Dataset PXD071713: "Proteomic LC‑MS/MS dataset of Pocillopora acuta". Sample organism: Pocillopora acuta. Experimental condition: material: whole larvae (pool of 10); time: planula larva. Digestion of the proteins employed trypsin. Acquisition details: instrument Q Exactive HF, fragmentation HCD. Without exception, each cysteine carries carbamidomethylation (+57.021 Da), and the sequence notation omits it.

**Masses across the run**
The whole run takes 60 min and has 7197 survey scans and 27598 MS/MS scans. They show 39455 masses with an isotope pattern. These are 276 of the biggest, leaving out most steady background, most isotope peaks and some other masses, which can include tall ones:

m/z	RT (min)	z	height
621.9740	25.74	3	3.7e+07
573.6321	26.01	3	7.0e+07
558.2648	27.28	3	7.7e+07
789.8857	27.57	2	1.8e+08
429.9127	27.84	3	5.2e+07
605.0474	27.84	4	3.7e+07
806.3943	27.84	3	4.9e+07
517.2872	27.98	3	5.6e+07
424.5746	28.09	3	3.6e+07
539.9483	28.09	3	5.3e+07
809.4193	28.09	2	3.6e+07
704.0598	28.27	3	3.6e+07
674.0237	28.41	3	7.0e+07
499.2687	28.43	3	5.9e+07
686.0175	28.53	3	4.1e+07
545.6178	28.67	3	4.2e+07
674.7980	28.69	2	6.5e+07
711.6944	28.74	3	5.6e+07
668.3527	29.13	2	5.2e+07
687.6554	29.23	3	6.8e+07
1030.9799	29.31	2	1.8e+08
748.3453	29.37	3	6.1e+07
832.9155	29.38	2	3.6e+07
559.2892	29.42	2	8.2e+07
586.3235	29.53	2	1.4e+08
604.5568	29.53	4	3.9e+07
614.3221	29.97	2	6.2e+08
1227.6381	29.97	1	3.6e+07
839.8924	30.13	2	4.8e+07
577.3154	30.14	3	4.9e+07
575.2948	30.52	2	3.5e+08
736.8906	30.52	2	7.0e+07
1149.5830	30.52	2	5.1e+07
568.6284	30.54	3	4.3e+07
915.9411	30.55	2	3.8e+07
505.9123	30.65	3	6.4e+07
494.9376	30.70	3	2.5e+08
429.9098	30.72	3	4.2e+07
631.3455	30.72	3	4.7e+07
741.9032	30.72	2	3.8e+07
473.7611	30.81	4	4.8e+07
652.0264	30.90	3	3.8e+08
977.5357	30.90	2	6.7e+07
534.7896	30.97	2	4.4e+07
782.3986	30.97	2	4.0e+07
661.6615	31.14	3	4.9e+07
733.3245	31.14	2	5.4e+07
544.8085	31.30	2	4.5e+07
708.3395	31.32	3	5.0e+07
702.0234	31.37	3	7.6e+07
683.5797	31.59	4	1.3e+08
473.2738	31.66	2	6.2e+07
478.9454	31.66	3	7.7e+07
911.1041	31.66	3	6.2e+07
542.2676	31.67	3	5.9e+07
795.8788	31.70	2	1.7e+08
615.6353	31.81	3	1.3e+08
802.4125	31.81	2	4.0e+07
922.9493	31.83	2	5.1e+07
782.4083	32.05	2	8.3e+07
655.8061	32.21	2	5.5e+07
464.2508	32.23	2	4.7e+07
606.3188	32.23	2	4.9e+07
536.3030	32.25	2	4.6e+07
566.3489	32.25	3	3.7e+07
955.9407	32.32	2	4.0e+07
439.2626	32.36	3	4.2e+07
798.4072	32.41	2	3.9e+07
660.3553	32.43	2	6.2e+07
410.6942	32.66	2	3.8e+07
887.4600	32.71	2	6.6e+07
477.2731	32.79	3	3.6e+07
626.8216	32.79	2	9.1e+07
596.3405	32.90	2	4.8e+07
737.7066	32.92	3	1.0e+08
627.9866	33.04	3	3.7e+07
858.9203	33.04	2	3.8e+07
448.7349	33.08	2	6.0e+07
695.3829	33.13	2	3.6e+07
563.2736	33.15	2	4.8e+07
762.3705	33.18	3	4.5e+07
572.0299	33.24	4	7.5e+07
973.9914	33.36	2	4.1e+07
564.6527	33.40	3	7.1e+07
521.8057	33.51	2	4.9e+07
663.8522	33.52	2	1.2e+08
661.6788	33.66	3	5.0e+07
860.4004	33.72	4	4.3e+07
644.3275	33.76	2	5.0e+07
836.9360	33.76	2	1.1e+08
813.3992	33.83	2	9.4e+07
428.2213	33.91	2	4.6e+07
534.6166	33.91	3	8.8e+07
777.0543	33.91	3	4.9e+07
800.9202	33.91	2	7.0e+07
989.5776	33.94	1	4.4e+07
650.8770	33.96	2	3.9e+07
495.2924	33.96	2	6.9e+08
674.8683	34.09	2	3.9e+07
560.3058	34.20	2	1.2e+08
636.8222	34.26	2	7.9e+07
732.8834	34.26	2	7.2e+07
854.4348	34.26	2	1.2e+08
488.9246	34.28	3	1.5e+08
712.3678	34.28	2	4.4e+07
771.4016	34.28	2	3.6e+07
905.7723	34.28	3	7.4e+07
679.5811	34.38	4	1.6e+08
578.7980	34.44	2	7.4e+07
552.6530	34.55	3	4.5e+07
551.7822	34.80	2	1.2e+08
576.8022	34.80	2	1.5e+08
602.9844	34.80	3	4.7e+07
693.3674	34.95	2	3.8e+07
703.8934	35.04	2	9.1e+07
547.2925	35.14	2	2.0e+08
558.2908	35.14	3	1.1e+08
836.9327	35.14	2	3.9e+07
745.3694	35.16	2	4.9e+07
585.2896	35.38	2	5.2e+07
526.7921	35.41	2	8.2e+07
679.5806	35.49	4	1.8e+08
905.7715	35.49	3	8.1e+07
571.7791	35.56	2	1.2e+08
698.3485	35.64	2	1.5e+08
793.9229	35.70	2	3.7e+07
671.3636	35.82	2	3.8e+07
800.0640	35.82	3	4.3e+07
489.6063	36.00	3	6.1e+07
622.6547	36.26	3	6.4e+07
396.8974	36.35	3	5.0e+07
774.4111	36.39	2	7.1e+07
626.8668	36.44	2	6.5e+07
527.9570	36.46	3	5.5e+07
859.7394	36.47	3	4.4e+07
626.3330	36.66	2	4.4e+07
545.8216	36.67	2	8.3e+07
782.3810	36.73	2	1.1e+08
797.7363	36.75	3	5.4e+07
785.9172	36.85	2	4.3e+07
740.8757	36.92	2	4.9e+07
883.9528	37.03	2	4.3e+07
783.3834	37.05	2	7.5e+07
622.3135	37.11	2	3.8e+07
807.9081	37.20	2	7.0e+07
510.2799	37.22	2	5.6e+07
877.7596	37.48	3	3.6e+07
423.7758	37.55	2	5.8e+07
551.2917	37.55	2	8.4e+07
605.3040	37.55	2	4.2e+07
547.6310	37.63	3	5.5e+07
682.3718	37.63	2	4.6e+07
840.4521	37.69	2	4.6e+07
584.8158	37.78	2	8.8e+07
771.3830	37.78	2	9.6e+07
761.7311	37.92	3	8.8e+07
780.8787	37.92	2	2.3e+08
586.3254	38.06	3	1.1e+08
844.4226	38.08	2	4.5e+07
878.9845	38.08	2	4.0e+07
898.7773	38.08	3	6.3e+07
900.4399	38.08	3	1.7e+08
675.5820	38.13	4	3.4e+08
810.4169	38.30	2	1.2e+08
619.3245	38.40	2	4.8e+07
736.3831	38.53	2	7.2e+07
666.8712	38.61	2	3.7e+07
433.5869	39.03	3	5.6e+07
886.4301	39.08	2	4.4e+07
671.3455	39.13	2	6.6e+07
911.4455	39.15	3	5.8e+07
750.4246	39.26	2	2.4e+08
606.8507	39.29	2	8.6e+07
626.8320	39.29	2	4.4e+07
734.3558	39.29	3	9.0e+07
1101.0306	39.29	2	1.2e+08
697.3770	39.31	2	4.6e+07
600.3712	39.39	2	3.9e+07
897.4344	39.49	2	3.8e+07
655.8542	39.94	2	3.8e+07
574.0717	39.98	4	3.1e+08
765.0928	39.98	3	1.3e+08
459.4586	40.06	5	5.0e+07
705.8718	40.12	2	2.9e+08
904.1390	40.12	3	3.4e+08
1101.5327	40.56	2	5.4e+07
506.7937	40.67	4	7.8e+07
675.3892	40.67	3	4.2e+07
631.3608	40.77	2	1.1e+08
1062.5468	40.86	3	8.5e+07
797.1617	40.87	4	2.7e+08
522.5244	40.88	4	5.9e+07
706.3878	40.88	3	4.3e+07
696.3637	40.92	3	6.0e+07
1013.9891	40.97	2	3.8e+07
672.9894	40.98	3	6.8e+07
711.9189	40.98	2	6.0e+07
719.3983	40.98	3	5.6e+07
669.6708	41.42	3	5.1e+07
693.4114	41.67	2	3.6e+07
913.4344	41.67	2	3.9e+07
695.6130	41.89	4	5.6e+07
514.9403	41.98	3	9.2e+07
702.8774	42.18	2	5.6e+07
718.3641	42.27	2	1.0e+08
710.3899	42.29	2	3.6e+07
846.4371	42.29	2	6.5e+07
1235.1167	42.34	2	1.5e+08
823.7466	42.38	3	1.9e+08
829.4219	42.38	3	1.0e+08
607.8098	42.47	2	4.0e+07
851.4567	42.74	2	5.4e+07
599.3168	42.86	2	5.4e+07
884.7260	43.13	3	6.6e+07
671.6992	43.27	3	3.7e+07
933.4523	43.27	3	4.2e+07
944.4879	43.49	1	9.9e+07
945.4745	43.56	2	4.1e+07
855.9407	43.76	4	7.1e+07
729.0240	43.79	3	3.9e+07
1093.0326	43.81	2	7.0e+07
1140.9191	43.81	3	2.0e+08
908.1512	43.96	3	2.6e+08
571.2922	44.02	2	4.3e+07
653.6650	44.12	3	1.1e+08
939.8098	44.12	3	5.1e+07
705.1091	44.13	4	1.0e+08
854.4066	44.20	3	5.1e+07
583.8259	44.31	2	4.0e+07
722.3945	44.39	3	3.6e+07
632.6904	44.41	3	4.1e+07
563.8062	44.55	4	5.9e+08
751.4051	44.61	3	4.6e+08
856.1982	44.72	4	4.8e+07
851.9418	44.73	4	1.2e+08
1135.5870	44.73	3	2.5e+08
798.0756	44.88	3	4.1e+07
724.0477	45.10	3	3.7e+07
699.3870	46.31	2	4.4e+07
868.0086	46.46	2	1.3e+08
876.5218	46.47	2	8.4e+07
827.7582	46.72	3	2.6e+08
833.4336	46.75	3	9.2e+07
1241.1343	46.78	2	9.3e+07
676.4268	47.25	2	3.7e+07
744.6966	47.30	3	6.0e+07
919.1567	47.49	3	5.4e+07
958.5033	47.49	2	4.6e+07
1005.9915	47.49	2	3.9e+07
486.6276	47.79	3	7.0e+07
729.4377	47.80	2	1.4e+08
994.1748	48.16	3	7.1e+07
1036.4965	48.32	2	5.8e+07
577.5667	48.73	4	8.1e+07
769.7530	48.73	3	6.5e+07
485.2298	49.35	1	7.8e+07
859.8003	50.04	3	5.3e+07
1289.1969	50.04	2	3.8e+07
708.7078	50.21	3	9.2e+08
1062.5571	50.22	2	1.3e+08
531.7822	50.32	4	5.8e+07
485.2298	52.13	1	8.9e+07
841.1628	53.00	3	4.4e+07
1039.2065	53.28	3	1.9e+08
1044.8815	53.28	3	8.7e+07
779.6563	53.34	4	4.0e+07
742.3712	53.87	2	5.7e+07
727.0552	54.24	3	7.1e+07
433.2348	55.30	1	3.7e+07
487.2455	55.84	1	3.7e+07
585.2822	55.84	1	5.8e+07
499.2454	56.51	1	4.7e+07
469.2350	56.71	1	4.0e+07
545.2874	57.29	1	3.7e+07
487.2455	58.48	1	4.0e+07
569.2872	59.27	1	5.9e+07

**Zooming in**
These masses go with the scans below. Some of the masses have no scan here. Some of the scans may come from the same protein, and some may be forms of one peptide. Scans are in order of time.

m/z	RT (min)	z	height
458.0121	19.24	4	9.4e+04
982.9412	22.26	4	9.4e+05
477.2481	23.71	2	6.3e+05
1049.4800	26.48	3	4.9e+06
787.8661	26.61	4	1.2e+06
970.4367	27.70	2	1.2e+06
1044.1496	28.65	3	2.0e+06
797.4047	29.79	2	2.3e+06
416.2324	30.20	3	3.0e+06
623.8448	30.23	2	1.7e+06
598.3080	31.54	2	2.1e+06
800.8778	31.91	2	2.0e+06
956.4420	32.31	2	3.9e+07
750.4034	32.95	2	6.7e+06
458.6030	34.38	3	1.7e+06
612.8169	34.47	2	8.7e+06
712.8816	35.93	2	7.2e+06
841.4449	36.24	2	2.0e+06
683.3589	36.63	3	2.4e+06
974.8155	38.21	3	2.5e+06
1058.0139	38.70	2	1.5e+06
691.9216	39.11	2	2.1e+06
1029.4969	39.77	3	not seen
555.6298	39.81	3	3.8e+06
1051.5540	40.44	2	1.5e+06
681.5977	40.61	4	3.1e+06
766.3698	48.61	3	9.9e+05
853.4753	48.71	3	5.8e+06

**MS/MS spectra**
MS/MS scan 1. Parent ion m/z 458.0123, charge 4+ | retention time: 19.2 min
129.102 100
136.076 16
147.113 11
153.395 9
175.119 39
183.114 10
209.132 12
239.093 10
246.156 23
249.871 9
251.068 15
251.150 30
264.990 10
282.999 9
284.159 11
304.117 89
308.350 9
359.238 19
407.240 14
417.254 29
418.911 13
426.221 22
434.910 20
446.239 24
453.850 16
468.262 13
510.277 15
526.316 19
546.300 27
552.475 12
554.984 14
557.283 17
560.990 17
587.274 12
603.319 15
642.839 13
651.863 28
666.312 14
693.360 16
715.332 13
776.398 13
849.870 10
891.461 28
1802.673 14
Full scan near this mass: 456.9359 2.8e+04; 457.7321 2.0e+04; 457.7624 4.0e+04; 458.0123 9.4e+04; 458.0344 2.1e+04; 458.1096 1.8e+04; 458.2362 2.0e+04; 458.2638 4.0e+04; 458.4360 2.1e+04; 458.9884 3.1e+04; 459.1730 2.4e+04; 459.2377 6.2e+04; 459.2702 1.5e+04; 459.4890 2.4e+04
Top candidate: FKLHPSVKPTFEGGKR selected as M+1
Chance of being right: 0.99
Explained peaks:
175.119 → y1
417.254 → y4
891.461 → y8
651.863 → y12^2+
546.300 → y5
446.239 → y8^2+
434.910 → y12^3+
526.316 → b4
560.990 → y15^3+
693.360 → y6
510.277 → y9^2+
776.398 → y7-H2O
209.132 → y4^2+
284.159 → int. PSV

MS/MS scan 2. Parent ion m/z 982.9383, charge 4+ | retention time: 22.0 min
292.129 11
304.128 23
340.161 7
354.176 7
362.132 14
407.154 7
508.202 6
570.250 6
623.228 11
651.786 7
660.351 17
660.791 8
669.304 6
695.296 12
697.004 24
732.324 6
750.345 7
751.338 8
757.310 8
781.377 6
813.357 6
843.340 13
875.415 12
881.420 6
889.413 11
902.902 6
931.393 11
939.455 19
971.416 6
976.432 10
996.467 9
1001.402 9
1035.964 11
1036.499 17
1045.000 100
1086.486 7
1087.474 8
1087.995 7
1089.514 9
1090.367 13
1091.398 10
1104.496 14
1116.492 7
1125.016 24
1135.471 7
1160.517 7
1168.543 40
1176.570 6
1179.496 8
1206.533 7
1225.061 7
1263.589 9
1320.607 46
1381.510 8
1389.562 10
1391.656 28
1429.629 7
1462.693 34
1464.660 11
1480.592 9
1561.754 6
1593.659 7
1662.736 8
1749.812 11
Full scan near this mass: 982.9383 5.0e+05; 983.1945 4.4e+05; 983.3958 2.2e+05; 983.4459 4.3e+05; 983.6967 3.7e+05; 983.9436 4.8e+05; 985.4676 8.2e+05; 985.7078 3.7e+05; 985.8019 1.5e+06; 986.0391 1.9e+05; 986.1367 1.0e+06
Top candidate: DTYQDKPQQTDCISCPNGASTVAAGSSSLNDCGAKPK
Chance of being right: 0.99
Explained peaks:
1045.000 → y22^2+
1320.607 → y13
1168.543 → y24^2+
1462.693 → y15
1391.656 → y14
1125.016 → y23^2+
697.004 → y22^3+
939.455 → y20^2+
1036.499 → y22-NH3^2+
660.351 → y6
362.132 → b3-H2O
1104.496 → b9
875.415 → y18^2+
292.129 → int. YQ
889.413 → y8
623.228 → b5
1749.812 → y18
976.432 → b8
1263.589 → y12
1089.514 → y10
996.467 → y21^2+
1480.592 → b12
1087.474 → b9-NH3
751.338 → b6
1662.736 → b14-H2O
660.791 → b11^2+
1116.492 → y23-NH3^2+
340.161 → int. PNGA
651.786 → b11-H2O^2+
354.176 → int. PQQ
750.345 → y23^3+
1225.061 → y25^2+
1593.659 → b13
1086.486 → b9-H2O
407.154 → int. YQD
1561.754 → y16
1176.570 → y11
570.250 → int. PQQTD
508.202 → b4
781.377 → y16^2+

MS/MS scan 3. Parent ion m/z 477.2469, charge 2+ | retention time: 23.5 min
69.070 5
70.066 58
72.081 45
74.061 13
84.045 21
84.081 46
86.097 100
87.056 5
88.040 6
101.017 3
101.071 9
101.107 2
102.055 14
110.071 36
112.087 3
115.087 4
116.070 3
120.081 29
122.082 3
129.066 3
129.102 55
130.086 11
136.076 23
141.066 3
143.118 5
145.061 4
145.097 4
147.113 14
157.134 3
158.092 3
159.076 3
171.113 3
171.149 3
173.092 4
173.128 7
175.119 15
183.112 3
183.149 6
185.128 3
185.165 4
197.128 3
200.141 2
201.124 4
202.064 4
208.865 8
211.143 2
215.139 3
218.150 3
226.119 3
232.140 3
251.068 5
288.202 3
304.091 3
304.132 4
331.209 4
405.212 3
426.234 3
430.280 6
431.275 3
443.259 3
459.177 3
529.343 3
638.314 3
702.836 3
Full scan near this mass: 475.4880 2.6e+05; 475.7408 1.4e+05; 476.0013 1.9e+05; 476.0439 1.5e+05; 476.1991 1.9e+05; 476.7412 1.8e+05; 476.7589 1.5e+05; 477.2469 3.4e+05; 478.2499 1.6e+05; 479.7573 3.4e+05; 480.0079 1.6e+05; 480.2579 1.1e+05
Top candidate: no reliable match

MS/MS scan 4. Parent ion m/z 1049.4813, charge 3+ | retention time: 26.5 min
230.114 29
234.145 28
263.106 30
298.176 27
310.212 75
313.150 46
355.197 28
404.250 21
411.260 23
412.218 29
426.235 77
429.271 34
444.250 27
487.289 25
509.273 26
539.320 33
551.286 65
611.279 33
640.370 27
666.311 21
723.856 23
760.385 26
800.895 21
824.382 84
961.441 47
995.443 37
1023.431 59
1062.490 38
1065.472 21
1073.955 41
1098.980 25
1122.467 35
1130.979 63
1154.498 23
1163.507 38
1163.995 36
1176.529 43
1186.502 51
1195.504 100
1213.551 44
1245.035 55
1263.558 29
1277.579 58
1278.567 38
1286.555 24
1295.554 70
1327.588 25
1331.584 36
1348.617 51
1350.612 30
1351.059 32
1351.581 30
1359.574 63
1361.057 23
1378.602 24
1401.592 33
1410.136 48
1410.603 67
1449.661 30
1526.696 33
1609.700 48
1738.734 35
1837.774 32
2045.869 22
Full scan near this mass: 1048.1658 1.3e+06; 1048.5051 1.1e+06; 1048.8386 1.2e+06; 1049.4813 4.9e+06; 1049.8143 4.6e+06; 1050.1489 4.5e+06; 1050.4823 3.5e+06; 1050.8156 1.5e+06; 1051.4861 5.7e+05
Top candidate: LTITGATVENTGSYECTATNTHGTDM[+15.9949]GLSK
Chance of being right: 0.99
Explained peaks:
1195.504 → y22^2+
824.382 → y8
310.212 → b3-H2O
1295.554 → y24^2+
551.286 → y5
1359.574 → y26^2+
1130.979 → y21^2+
1023.431 → y19^2+
1277.579 → y12
1245.035 → y23^2+
1186.502 → y22-H2O^2+
1348.617 → y13
1609.700 → y15
961.441 → y9
1176.529 → y11
1073.955 → y20^2+
1062.490 → y10
1331.584 → y13-NH3
1738.734 → y16
1122.467 → y21-NH3^2+
429.271 → b4
539.320 → b6-H2O
1401.592 → y27-NH3^2+
1351.059 → y26-NH3^2+
1449.661 → y14
230.114 → int. TGA
1263.558 → y24-CH4SO^2+
234.145 → y2
640.370 → b7-H2O
760.385 → y8-CH4SO
1327.588 → y26-CH4SO^2+
1098.980 → y21-CH4SO^2+
487.289 → y5-CH4SO
1286.555 → y24-H2O^2+
411.260 → b4-H2O
2045.869 → y19
404.250 → y4
666.311 → y6

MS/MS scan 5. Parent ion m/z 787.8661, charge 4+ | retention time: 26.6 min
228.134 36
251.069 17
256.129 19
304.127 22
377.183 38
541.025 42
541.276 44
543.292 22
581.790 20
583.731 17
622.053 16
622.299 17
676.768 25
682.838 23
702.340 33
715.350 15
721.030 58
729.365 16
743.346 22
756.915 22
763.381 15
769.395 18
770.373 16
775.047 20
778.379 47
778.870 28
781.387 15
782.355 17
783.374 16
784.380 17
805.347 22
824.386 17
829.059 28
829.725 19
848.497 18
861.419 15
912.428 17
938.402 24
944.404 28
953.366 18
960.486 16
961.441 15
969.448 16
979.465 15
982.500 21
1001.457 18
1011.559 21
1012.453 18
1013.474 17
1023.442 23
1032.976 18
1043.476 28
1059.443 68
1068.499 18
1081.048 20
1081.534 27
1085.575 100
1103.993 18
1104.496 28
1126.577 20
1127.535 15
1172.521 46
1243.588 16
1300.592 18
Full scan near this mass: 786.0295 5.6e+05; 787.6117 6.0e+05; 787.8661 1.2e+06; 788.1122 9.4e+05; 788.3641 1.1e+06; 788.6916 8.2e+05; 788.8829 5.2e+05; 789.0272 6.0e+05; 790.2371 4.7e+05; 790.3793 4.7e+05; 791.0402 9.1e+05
Top candidate: LTITGATVENTGSYECTATNTHGTDM[+15.9949]GLSK selected as M+2
Chance of being right: 0.55
Explained peaks:
944.404 → y9-NH3
1023.442 → y19^2+
805.347 → y15^2+
824.386 → y8
961.441 → y9

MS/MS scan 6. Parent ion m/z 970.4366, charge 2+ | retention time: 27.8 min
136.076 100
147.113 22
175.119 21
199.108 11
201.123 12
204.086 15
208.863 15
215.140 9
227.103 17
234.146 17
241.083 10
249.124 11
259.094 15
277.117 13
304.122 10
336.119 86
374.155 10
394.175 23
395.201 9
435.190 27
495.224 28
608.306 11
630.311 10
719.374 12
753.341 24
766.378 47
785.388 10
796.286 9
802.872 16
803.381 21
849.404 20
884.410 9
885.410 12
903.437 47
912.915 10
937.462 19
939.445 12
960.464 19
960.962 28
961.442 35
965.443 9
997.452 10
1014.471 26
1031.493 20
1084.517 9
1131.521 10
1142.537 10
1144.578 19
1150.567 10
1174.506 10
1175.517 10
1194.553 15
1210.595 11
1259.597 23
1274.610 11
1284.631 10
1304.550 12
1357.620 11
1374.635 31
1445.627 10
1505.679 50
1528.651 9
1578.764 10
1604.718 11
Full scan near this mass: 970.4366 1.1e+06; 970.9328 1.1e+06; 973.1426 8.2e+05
Top candidate: DGYVMDDIQHGTLTCSK
Chance of being right: 0.90
Explained peaks:
136.076 → immonium Y
336.119 → b3
1505.679 → y13
903.437 → y8
766.378 → y7
961.442 → prec-H2O^2+
1374.635 → y12
495.224 → y4
435.190 → b4
1014.471 → y9-NH3
753.341 → y13^2+
1259.597 → y11
394.175 → y3
147.113 → y1
803.381 → y14^2+ M+1
1031.493 → y9
1144.578 → y10
234.146 → y2
802.872 → y14^2+
885.410 → y8-H2O
608.306 → y5
1357.620 → y12-NH3
1604.718 → y14
630.311 → y11^2+
1445.627 → b13
1175.517 → b10 M+1
912.915 → y16^2+
1174.506 → b10
796.286 → b7
884.410 → y15^2+
215.140 → int. TL
1528.651 → b14-H2O

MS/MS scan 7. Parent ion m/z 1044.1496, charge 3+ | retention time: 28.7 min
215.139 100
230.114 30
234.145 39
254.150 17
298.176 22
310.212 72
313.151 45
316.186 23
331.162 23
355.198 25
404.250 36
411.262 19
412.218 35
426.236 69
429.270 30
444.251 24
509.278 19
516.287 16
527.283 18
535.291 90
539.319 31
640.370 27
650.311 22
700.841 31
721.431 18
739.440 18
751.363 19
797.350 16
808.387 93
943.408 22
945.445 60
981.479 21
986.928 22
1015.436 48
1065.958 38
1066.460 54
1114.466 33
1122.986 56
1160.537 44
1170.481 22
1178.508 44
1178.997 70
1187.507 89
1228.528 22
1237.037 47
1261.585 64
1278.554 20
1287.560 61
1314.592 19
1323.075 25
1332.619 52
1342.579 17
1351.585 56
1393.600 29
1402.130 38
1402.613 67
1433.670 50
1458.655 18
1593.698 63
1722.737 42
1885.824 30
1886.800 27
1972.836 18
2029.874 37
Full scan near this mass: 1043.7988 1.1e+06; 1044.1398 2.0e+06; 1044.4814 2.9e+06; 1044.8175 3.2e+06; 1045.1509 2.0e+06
Compared with scan 4, the neutral mass is about 16.00 Da lighter. The peaks in common include that scan's b4, y2 and y4. Moved by the same mass: scan 4's y5 to 535.291, y8 to 808.387, y9 to 945.445, y11 to 1160.537, y12 to 1261.585.
Top candidate: LTITGATVENTGSYECTATNTHGTDMGLSK
Chance of being right: 0.99
Explained peaks:
215.139 → b2
808.387 → y8
535.291 → y5
1187.507 → y22^2+
310.212 → b3-H2O
1178.997 → y22-NH3^2+
1261.585 → y12
1593.698 → y15
1287.560 → y24^2+
945.445 → y9
1351.585 → y26^2+
1122.986 → y21^2+
1066.460 → y20^2+ M+1
1332.619 → y13
1433.670 → y14
1015.436 → y19^2+
1237.037 → y23^2+
1160.537 → y11
1722.737 → y16
234.145 → y2
1065.958 → y20^2+
2029.874 → y19
404.250 → y4
1114.466 → y21-NH3^2+
539.319 → b6-H2O
429.270 → b4
230.114 → int. TGA
1393.600 → y27-NH3^2+
640.370 → b7-H2O
1323.075 → y25^2+
316.186 → int. TIT
331.162 → int. TGAT
943.408 → y17^2+
1228.528 → y23-NH3^2+
298.176 → int. TIT-H2O
986.928 → y18^2+
1278.554 → y24-H2O^2+
411.262 → b4-H2O
751.363 → y7
1458.655 → y28^2+
1972.836 → y18
739.440 → b8-H2O
1342.579 → y26-H2O^2+
797.350 → y15^2+

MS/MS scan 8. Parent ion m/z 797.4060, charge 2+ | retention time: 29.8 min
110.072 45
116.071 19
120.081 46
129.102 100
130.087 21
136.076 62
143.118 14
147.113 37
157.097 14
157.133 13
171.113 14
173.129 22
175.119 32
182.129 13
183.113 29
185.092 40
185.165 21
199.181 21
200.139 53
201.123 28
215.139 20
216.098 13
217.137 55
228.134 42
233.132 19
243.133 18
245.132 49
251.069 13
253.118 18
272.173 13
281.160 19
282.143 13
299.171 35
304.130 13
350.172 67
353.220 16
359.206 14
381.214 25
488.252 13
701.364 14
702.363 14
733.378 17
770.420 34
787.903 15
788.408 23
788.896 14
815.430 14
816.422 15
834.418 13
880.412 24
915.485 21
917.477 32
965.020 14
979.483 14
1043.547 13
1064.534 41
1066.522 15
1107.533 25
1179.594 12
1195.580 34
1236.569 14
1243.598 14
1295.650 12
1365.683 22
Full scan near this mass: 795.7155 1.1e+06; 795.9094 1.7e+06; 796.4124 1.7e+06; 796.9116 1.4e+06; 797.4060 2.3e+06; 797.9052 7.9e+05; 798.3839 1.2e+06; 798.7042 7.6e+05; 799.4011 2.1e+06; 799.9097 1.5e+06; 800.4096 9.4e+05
Top candidate: QVAVMFNQQESALK selected as M+1
Chance of being right: 0.85
Explained peaks:
129.102 → y1-H2O
200.139 → a2
120.081 → immonium F
228.134 → b2
1064.534 → y9
147.113 → y1
299.171 → b3
1195.580 → y10
917.477 → y8
381.214 → b4-NH3
788.408 → prec-H2O^2+ M+1
1365.683 → y12
130.087 → y1-NH3
281.160 → b3-H2O
787.903 → prec-H2O^2+
282.143 → b3-NH3

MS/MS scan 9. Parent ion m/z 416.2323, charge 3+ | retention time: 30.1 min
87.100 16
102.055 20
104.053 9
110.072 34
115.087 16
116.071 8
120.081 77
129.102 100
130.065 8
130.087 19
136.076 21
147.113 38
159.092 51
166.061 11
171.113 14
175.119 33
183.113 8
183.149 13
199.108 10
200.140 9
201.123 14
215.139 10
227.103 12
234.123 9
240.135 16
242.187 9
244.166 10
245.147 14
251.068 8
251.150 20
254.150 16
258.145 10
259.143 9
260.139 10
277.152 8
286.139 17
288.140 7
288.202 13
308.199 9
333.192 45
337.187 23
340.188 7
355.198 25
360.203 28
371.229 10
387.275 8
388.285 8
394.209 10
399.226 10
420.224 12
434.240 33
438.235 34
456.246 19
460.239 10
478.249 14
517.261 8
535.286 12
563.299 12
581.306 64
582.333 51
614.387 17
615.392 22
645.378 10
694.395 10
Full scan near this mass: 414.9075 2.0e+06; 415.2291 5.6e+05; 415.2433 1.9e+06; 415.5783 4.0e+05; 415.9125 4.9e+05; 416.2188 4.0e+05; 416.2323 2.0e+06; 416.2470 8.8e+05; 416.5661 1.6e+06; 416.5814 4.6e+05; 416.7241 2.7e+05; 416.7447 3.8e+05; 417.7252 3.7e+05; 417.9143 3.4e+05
Top candidate: EKPTPIFTWK
Chance of being right: 0.99
Explained peaks:
129.102 → y1-H2O
120.081 → immonium F
581.306 → y4
159.092 → immonium W
333.192 → y2
147.113 → y1
438.235 → b4-H2O
434.240 → y3
355.198 → b3
337.187 → b3-H2O
102.055 → a1
130.087 → y1-NH3
456.246 → b4
240.135 → b2-H2O
171.113 → int. PT-CO
535.286 → b5-H2O
563.299 → y4-H2O
694.395 → y5
258.145 → b2
199.108 → int. PT
277.152 → b5^2+

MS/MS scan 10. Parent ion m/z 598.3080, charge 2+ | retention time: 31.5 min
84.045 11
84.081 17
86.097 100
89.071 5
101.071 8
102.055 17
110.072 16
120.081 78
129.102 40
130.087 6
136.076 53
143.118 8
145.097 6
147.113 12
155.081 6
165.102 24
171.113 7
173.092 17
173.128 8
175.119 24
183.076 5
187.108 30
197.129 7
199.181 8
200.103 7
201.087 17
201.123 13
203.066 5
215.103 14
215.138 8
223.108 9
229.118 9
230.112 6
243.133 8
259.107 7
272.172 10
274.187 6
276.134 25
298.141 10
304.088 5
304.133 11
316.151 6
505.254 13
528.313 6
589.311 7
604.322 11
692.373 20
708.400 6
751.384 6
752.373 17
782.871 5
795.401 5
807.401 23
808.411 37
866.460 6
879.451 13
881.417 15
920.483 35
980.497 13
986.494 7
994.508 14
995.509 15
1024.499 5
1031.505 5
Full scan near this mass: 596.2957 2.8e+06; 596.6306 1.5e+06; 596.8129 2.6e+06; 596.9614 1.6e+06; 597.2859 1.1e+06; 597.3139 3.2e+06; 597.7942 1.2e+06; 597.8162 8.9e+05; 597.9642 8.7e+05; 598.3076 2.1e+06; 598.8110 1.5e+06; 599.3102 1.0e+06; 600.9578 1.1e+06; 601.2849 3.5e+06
Top candidate: FQIDGSYIPR
Chance of being right: 0.80
Explained peaks:
86.097 → immonium L/I
120.081 → immonium F
136.076 → immonium Y
920.483 → y8
276.134 → b2
175.119 → y1
807.401 → y7
692.373 → y6
84.045 → immonium Q-NH3
272.172 → y2
101.071 → immonium Q
259.107 → b2-NH3

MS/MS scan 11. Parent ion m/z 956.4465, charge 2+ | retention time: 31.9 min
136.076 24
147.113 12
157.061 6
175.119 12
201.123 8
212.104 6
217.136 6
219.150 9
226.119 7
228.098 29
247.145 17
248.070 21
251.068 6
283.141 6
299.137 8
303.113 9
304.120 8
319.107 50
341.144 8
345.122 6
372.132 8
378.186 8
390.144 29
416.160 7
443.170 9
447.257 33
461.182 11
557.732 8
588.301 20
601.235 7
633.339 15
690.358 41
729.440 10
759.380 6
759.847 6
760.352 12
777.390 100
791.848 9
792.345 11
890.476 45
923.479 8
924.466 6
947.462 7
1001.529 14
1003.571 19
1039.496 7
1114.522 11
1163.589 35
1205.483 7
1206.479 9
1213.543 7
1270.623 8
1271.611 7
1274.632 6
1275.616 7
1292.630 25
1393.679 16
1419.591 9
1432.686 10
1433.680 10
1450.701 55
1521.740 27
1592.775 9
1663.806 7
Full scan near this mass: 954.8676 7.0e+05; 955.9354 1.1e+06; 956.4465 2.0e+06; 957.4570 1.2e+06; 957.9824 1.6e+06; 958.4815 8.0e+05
Top candidate: FVMINVEDDEEPQDTK selected as M+3
Chance of being right: 0.25
Competing matches: FVMIN[+0.9840]VEDDEEPQDTK selected as M+2 (confidence 0.20)
Either deamidation, or the instrument picked a heavier isotope.
Explained peaks (top candidate):
588.301 → y5
247.145 → b2
147.113 → y1
219.150 → a2
1206.479 → y10 M+1
378.186 → b3
1205.483 → y10

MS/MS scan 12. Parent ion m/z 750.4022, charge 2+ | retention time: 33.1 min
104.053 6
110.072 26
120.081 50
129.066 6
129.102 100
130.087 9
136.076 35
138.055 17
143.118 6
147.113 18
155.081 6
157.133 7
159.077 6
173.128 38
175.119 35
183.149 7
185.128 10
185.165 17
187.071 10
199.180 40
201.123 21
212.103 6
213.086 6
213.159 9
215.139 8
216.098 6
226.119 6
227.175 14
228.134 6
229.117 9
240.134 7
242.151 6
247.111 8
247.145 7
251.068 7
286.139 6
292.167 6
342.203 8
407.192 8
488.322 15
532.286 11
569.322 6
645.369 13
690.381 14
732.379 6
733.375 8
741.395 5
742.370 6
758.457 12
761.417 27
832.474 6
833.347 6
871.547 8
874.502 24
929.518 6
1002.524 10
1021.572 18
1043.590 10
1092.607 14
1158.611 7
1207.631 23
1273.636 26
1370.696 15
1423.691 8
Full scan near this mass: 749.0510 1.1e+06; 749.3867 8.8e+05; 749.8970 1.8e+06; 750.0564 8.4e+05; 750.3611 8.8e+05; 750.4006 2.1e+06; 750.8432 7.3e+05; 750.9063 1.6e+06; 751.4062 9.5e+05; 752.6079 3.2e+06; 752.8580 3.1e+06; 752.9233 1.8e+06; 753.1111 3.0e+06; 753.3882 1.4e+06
Top candidate: IIDDGDLLLQQTR
Chance of being right: 0.90
Explained peaks:
199.180 → a2
175.119 → y1
1273.636 → y11
1207.631 → b11-NH3
227.175 → b2
645.369 → y5
758.457 → y6
532.286 → y4
1043.590 → y9
871.547 → y7
342.203 → b3
1158.611 → y10
286.139 → int. GDL
742.370 → b7
741.395 → prec-H2O^2+
Apparently also in the isolation window: KYDAFLASDSLIR, 2+, precursor 749.90. Ions: b2 292.167, b3 407.192, y4 488.322, y6 690.381, y7 761.417, y8 874.502, y9 1021.572, y10 1092.607, y12 1370.696

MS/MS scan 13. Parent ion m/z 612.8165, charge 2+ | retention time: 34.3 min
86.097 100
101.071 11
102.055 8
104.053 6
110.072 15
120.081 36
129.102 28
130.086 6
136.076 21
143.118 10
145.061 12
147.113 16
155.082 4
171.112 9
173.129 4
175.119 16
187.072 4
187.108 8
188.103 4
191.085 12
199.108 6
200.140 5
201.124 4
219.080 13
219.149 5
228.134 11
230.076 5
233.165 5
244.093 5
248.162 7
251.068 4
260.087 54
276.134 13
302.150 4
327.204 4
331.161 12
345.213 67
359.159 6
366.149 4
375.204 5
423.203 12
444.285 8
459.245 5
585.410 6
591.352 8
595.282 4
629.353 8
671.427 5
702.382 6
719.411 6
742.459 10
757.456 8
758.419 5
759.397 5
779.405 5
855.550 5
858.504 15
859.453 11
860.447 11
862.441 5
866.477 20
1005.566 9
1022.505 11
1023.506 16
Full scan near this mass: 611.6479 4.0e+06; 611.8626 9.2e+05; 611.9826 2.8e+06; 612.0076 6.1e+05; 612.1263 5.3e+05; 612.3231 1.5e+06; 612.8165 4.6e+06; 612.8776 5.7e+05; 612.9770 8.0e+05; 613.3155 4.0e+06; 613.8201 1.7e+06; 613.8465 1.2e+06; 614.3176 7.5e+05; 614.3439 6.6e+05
Top candidate: SGDVFQFVPTK
Chance of being right: 0.99
Explained peaks:
345.213 → y3
260.087 → b3
120.081 → immonium F
129.102 → y1-H2O
866.477 → y7
147.113 → y1
423.203 → int. FQF
331.161 → a4
145.061 → b2
101.071 → immonium Q
591.352 → y5
444.285 → y4
248.162 → y2
719.411 → y6
130.086 → y1-NH3
702.382 → y6-NH3
359.159 → b4
375.204 → int. VFQ
327.204 → y3-H2O

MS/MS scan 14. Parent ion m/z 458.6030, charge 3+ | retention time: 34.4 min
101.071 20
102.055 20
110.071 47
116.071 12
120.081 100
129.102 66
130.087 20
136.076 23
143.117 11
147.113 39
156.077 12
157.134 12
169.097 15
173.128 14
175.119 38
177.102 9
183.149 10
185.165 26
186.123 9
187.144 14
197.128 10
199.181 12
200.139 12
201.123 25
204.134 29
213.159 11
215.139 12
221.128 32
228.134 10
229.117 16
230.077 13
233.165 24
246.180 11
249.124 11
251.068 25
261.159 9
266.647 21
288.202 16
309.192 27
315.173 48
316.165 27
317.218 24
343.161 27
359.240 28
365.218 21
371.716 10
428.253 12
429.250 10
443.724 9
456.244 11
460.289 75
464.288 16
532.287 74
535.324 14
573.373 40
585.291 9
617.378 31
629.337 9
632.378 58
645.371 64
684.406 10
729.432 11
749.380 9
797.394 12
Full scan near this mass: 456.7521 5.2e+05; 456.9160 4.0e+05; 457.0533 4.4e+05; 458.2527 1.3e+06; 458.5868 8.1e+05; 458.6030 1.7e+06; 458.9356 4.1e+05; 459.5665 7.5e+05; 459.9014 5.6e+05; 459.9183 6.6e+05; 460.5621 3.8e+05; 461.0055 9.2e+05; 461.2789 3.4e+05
Top candidate: FLRDIPPAFLGK
Chance of being right: 0.99
Explained peaks:
120.081 → immonium F
532.287 → b4
129.102 → y1-H2O
645.371 → b5
632.378 → y6
147.113 → y1
617.378 → a5
204.134 → y2
316.165 → int. PAF
317.218 → y3
233.165 → a2
266.647 → b4^2+
365.218 → y7^2+
130.087 → y1-NH3
464.288 → y4
535.324 → y5
729.432 → y7
429.250 → int. PAFL
371.716 → b6^2+
186.123 → y2-H2O
261.159 → b2

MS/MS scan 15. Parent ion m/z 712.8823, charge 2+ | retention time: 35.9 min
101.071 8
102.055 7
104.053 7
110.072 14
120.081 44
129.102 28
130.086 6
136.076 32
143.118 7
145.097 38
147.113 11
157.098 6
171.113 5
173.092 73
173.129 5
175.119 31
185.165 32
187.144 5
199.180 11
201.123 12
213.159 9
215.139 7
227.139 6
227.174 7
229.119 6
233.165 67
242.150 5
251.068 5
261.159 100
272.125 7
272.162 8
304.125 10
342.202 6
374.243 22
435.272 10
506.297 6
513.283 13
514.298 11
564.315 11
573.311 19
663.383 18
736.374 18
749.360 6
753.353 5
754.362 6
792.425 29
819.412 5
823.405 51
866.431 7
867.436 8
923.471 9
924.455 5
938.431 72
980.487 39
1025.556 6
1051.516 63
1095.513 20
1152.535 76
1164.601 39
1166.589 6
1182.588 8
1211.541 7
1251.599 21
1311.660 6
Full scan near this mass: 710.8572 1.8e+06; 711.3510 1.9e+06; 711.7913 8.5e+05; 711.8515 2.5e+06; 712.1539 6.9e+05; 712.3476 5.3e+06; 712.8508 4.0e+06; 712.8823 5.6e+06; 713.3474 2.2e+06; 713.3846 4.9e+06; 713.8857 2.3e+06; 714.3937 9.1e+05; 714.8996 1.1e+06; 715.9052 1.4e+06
Top candidate: IFILDSYGNVQR
Chance of being right: 0.99
Explained peaks:
261.159 → b2
938.431 → y8
233.165 → a2
1051.516 → y9
823.405 → y7
120.081 → immonium F
1164.601 → y10
136.076 → immonium Y
175.119 → y1
374.243 → b3
573.311 → y5
736.374 → y6
201.123 → int. LD-CO
199.180 → int. IL-CO
101.071 → immonium Q
227.174 → int. IL
342.202 → int. ILD
229.119 → int. LD
1311.660 → y11

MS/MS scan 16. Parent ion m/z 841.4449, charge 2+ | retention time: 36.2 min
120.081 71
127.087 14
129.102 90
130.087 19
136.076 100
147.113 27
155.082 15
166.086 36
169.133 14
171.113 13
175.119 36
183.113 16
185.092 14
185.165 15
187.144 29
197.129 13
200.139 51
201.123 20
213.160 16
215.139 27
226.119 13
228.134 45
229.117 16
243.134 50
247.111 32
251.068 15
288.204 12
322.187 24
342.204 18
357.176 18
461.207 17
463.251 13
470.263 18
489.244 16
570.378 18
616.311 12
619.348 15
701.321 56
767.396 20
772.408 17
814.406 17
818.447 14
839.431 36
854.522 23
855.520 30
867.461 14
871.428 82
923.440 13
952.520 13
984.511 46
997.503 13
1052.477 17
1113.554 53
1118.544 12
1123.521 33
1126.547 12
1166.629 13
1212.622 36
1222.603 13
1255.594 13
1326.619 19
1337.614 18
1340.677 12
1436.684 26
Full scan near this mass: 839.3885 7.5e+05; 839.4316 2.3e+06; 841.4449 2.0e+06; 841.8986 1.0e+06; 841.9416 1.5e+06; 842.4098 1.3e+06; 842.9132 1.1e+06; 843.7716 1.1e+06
Top candidate: LEVQVEIGLPDEQGR
Chance of being right: 0.99
Explained peaks:
871.428 → y8
701.321 → y6
1113.554 → y10
243.134 → b2
984.511 → y9
1212.622 → y11
175.119 → y1
215.139 → a2
470.263 → b4
342.204 → b3
357.176 → int. EVQ
814.406 → y7
489.244 → y4
1340.677 → y12
Apparently also in the isolation window: NIQAEEMVEFSSGLK, 2+, precursor 841.40. Ions: y1 147.113, b2 228.134, y7 767.396, y9 997.503, y10 1126.547, y11 1255.594, y12 1326.619

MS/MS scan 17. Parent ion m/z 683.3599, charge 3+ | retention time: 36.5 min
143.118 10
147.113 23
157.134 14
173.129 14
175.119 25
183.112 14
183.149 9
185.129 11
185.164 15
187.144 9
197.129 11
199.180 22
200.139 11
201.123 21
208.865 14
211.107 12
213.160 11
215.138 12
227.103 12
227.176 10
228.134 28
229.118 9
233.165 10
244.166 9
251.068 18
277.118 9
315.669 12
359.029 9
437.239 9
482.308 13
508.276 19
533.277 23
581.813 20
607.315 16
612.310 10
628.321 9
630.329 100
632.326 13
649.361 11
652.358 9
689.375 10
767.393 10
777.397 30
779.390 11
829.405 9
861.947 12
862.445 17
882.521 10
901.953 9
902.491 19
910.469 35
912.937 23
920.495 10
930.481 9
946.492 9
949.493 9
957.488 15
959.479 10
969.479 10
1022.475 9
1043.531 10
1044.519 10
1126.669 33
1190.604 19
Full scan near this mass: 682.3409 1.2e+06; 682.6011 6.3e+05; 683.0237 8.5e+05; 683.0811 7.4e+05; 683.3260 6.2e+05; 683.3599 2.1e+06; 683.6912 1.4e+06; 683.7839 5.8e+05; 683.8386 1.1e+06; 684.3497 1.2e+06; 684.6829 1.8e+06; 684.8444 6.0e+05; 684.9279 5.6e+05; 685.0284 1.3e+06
Top candidate: INPPEISKDYLFPPGMTK selected as M+1
Chance of being right: 0.90
Explained peaks:
630.329 → y6
910.469 → y16^2+
777.397 → y7
228.134 → b2
533.277 → y5
147.113 → y1
862.445 → y15^2+ M+1
607.315 → y16^3+
211.107 → b2-NH3
861.947 → y15^2+
315.669 → y6^2+
200.139 → a2
437.239 → int. PPEI
901.953 → y16-NH3^2+

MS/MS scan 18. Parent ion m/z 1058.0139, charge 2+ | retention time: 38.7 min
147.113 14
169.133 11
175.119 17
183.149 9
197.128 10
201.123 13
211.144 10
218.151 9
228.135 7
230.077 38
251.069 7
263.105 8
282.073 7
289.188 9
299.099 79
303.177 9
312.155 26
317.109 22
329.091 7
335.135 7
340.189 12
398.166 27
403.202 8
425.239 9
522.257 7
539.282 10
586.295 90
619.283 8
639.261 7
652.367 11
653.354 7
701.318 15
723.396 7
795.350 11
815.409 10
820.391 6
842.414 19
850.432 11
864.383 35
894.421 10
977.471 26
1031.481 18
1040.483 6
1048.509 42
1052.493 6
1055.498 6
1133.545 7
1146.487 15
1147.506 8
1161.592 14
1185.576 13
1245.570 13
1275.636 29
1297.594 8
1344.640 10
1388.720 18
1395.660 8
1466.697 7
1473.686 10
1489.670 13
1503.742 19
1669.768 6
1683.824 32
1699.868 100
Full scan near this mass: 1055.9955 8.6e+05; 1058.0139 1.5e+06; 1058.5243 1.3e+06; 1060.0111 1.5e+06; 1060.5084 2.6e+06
Top candidate: NDSVPVDINLAIYDGPEQR
Chance of being right: 0.90
Explained peaks:
1699.868 → y15
586.295 → y5
299.099 → b3-H2O
1048.509 → y9
230.077 → b2
864.383 → y7
1683.824 → b16
1275.636 → y11
398.166 → b4-H2O
977.471 → y8
312.155 → int. PVD
317.109 → b3
1503.742 → y13
1031.481 → y9-NH3
1388.720 → y12
175.119 → y1
701.318 → y6
1161.592 → y10
652.367 → int. PVDINL
169.133 → int. VP-CO
850.432 → y15^2+
197.128 → int. VP
539.282 → int. PVDIN
425.239 → int. PVDI
303.177 → y2
228.135 → int. IN

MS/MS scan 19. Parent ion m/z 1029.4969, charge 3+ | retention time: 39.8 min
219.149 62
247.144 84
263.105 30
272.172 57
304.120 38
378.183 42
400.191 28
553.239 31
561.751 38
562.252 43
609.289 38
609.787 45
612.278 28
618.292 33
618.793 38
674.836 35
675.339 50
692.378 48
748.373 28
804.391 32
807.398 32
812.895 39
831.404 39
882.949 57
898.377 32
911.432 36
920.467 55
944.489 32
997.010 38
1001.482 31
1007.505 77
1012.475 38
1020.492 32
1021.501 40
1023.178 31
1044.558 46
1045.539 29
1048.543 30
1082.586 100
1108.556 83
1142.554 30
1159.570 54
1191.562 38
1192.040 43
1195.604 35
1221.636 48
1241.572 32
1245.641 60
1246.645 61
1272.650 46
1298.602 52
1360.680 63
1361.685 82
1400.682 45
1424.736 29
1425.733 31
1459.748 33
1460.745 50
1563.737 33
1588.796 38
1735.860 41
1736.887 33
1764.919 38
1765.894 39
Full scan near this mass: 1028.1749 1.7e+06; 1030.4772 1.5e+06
Top candidate: FVMINVEDDEEPQ[+0.9840]DTKFQIDGSYIPR
Chance of being right: 0.40
Competing matches: FVMINVEDDEEPQDTKFQIDGSYIPR selected as M+1 (confidence 0.40); FVMIN[+0.9840]VEDDEEPQDTKFQIDGSYIPR (confidence 0.05)
Either deamidation, or the instrument picked a heavier isotope.
Explained peaks (top candidate):
247.144 → b2
219.149 → a2
272.172 → y2
920.467 → y8
1298.602 → y22^2+
675.339 → y6-NH3
692.378 → y6
1192.040 → y20^2+
378.183 → b3
1765.894 → y15
1012.475 → y17^2+
1195.604 → y10
807.398 → y7
1241.572 → y21^2+
1425.733 → y12 M+1
1048.543 → y9
1424.736 → y12

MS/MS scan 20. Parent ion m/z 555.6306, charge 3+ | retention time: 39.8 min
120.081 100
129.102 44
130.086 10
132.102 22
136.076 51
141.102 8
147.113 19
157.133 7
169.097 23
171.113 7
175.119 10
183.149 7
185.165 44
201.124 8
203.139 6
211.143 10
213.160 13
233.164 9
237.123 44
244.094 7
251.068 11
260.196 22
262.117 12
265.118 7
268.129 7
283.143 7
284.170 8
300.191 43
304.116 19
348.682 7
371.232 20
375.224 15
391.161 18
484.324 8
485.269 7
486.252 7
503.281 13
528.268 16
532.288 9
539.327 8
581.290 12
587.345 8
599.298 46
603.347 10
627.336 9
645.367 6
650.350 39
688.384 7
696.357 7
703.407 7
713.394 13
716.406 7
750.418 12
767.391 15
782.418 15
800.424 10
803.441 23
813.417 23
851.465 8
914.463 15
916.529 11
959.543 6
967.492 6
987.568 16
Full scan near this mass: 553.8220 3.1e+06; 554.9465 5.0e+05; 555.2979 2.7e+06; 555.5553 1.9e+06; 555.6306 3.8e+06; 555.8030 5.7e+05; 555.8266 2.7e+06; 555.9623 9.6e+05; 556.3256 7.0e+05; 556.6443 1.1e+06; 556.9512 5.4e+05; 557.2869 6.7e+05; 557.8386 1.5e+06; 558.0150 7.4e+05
Top candidate: TYKPLFTYFQDLK selected as M+1
Chance of being right: 0.99
Explained peaks:
120.081 → immonium F
136.076 → immonium Y
129.102 → y1-H2O
237.123 → a2
650.350 → y5
813.417 → y6
260.196 → y2
147.113 → y1
391.161 → int. FQD
914.463 → y7
375.224 → y3
503.281 → y4
750.418 → b6
603.347 → b5
130.086 → y1-NH3
627.336 → y10-H2O^2+
851.465 → b7
265.118 → b2
486.252 → y4-NH3
485.269 → y4-H2O

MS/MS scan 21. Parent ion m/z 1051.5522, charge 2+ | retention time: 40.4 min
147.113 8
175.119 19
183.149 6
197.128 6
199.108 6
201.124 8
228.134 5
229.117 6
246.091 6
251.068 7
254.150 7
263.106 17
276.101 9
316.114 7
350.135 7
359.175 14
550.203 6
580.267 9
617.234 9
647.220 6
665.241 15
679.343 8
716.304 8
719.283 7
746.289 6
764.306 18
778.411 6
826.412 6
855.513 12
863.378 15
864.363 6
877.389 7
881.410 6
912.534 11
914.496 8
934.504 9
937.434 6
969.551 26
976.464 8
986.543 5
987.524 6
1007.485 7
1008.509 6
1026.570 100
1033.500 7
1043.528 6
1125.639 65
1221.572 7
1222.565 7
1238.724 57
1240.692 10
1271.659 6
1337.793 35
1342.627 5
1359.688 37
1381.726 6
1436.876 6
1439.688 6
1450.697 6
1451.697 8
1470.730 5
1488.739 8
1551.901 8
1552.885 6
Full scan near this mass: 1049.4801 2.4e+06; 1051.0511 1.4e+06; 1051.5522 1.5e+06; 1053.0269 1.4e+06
Top candidate: FSDEADVVIVGGGPAGLSAAIR selected as M+1
Chance of being right: 0.99
Explained peaks:
1026.570 → y12
1125.639 → y13
1238.724 → y14
1337.793 → y15
969.551 → y11
175.119 → y1
764.306 → b7
863.378 → b8
665.241 → b6
855.513 → y9
912.534 → y10
201.124 → int. LS
976.464 → b9
1551.901 → y17
316.114 → int. DEA
350.135 → b3
1436.876 → y16

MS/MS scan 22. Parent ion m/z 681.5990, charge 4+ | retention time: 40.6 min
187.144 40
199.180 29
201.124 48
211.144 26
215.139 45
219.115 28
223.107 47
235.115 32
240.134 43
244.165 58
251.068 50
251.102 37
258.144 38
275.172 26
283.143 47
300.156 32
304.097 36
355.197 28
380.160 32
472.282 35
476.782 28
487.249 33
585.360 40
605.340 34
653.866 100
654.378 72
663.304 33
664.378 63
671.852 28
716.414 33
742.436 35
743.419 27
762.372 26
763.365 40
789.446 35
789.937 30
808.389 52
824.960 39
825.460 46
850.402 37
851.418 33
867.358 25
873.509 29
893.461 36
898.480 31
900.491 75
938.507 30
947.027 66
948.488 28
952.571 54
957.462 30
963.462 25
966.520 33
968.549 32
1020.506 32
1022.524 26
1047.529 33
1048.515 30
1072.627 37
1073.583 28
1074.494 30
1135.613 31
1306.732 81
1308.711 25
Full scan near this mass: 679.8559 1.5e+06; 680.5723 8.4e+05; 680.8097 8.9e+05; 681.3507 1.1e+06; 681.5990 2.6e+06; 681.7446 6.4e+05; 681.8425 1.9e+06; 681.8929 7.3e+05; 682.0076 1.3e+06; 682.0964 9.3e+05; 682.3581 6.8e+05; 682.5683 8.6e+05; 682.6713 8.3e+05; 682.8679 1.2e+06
Top candidate: YSFYDGPPFATGLPHYGHILAGTIK selected as M+1
Chance of being right: 0.90
Explained peaks:
653.866 → y12^2+
1306.732 → y12
947.027 → y18^2+
201.124 → y4-NH3^2+
223.107 → a2
825.460 → y16^2+ M+1
585.360 → y6-NH3
824.960 → y16^2+
1072.627 → y10
251.102 → b2
472.282 → y5-NH3
789.446 → y15^2+
605.340 → y11^2+
380.160 → b3-H2O
898.480 → y17^2+
938.507 → y18-NH3^2+

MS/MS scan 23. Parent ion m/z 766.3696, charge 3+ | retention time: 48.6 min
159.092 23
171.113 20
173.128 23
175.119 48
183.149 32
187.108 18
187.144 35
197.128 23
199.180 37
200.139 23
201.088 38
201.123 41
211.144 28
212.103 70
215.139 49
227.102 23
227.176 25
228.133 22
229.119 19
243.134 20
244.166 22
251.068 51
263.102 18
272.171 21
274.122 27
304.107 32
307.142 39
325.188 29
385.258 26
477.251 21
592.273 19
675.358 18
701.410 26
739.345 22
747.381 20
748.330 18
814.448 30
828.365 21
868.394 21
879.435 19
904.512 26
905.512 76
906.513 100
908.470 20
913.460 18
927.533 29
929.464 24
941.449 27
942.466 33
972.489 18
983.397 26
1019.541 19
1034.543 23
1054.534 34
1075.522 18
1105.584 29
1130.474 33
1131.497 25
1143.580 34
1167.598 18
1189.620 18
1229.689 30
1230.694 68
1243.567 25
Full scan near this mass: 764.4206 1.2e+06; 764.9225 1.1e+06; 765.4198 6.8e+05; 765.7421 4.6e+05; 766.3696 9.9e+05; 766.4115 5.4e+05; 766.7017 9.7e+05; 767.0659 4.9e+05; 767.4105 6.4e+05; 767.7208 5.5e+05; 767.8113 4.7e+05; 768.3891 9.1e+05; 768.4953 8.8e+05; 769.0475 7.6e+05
Top candidate: FGDNSGLHLIIFDEFDAVCK
Chance of being right: 0.99
Explained peaks:
307.142 → y2
1054.534 → b10
1130.474 → y9
941.449 → b9
983.397 → y8
1243.567 → y10
739.345 → y6
477.251 → y4
828.365 → b8
868.394 → y7
592.273 → y5
1167.598 → b11
1075.522 → y19^2+

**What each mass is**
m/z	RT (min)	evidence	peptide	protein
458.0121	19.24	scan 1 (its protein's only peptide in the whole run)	FKLHPSVKPTFEGGKR selected as M+1	Electron transfer flavoprotein-ubiquinone oxidoreductase (A0A3M6UQF6) (rests on one peptide)
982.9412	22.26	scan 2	DTYQDKPQQTDCISCPNGASTVAAGSSSLNDCGAKPK	Sushi, von Willebrand factor type A, EGF and pentraxin domain-containing protein 1-like (A0AAU9WU56)
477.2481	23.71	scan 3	unknown	-
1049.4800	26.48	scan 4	LTITGATVENTGSYECTATNTHGTDM[+15.9949]GLSK	Sushi, von Willebrand factor type A, EGF and pentraxin domain-containing protein 1-like (A0AAU9WU56)
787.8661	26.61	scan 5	LTITGATVENTGSYECTATNTHGTDM[+15.9949]GLSK selected as M+2 (uncertain)	Sushi, von Willebrand factor type A, EGF and pentraxin domain-containing protein 1-like (A0AAU9WU56), if the peptide is right
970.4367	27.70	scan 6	DGYVMDDIQHGTLTCSK	Sushi, von Willebrand factor type A, EGF and pentraxin domain-containing protein 1-like (A0AAU9WU56)
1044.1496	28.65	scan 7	LTITGATVENTGSYECTATNTHGTDMGLSK	Sushi, von Willebrand factor type A, EGF and pentraxin domain-containing protein 1-like (A0AAU9WU56)
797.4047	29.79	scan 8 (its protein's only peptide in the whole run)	QVAVMFNQQESALK selected as M+1	Isoleucine--tRNA ligase, cytoplasmic (A0AAU9WH07) (rests on one peptide)
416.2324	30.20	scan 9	EKPTPIFTWK	Sushi, von Willebrand factor type A, EGF and pentraxin domain-containing protein 1-like (A0AAU9WU56)
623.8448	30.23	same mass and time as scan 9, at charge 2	EKPTPIFTWK	Sushi, von Willebrand factor type A, EGF and pentraxin domain-containing protein 1-like (A0AAU9WU56)
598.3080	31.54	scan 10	FQIDGSYIPR (uncertain)	Thioredoxin domain-containing protein 12 (A0A3M6UI01), if the peptide is right
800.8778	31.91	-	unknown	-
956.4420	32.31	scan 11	FVMINVEDDEEPQDTK selected as M+3 (only a guess)	Thioredoxin domain-containing protein 12 (A0A3M6UI01), if the peptide is right
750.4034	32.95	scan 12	IIDDGDLLLQQTR	Vesicle-fusing ATPase (A0A3M6UYR0)
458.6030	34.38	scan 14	FLRDIPPAFLGK	Sushi, von Willebrand factor type A, EGF and pentraxin domain-containing protein 1-like (A0AAU9WU56)
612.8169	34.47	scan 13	SGDVFQFVPTK	Sushi, von Willebrand factor type A, EGF and pentraxin domain-containing protein 1-like (A0AAU9WU56)
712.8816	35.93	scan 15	IFILDSYGNVQR	Thioredoxin domain-containing protein 12 (A0A3M6UI01)
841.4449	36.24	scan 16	LEVQVEIGLPDEQGR	Vesicle-fusing ATPase (A0A3M6UYR0)
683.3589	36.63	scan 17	INPPEISKDYLFPPGMTK selected as M+1	Sushi, von Willebrand factor type A, EGF and pentraxin domain-containing protein 1-like (A0AAU9WU56)
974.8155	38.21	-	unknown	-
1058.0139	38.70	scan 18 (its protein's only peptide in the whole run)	NDSVPVDINLAIYDGPEQR	Electron transfer flavoprotein-ubiquinone oxidoreductase (A0A3M6UQF6) (rests on one peptide)
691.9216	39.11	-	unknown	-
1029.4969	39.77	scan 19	FVMINVEDDEEPQ[+0.9840]DTKFQIDGSYIPR (uncertain)	Thioredoxin domain-containing protein 12 (A0A3M6UI01)
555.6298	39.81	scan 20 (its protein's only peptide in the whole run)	TYKPLFTYFQDLK selected as M+1	Isoleucine--tRNA ligase, cytoplasmic (A0AAU9WH07) (rests on one peptide)
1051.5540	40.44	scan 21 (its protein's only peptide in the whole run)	FSDEADVVIVGGGPAGLSAAIR selected as M+1	Electron transfer flavoprotein-ubiquinone oxidoreductase (A0A3M6UQF6) (rests on one peptide)
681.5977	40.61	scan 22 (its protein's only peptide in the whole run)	YSFYDGPPFATGLPHYGHILAGTIK selected as M+1	Isoleucine--tRNA ligase, cytoplasmic (A0AAU9WH07) (rests on one peptide)
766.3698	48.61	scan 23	FGDNSGLHLIIFDEFDAVCK	Vesicle-fusing ATPase (A0A3M6UYR0)
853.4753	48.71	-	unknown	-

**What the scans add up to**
- Scans 1, 18 and 21: 3 peptides of Electron transfer flavoprotein-ubiquinone oxidoreductase (pdam_00009535, A0A3M6UQF6, Pocillopora damicornis). These scans cover residues 57-78, 313-328 and 511-529 of its 587 residues.
- Scans 2, 4, 6, 7, 9, 13, 14 and 17: 7 peptides of Sushi, von Willebrand factor type A, EGF and pentraxin domain-containing protein 1-like (PMEA_00012346, A0AAU9WU56, Pocillopora meandrina). These scans cover residues 313-329, 447-464, 531-541, 733-769, 793-814 and 832-861 of its 876 residues. Scan 5 may belong here too.
- Scans 8, 20 and 22: 3 peptides of Isoleucine--tRNA ligase, cytoplasmic (PMEA_00005565, A0AAU9WH07, Pocillopora meandrina). These scans cover residues 83-107, 330-342 and 1163-1176 of its 1206 residues.
- Scans 12, 16 and 23: 3 peptides of Vesicle-fusing ATPase (pdam_00009515, A0A3M6UYR0, Pocillopora damicornis). These scans cover residues 317-336, 391-405 and 478-490 of its 687 residues.
- Scans 15 and 19: 2 peptides of Thioredoxin domain-containing protein 12 (pdam_00022794, A0A3M6UI01, Pocillopora damicornis). These scans cover residues 114-151 of its 193 residues. Scans 10 and 11 may belong here too.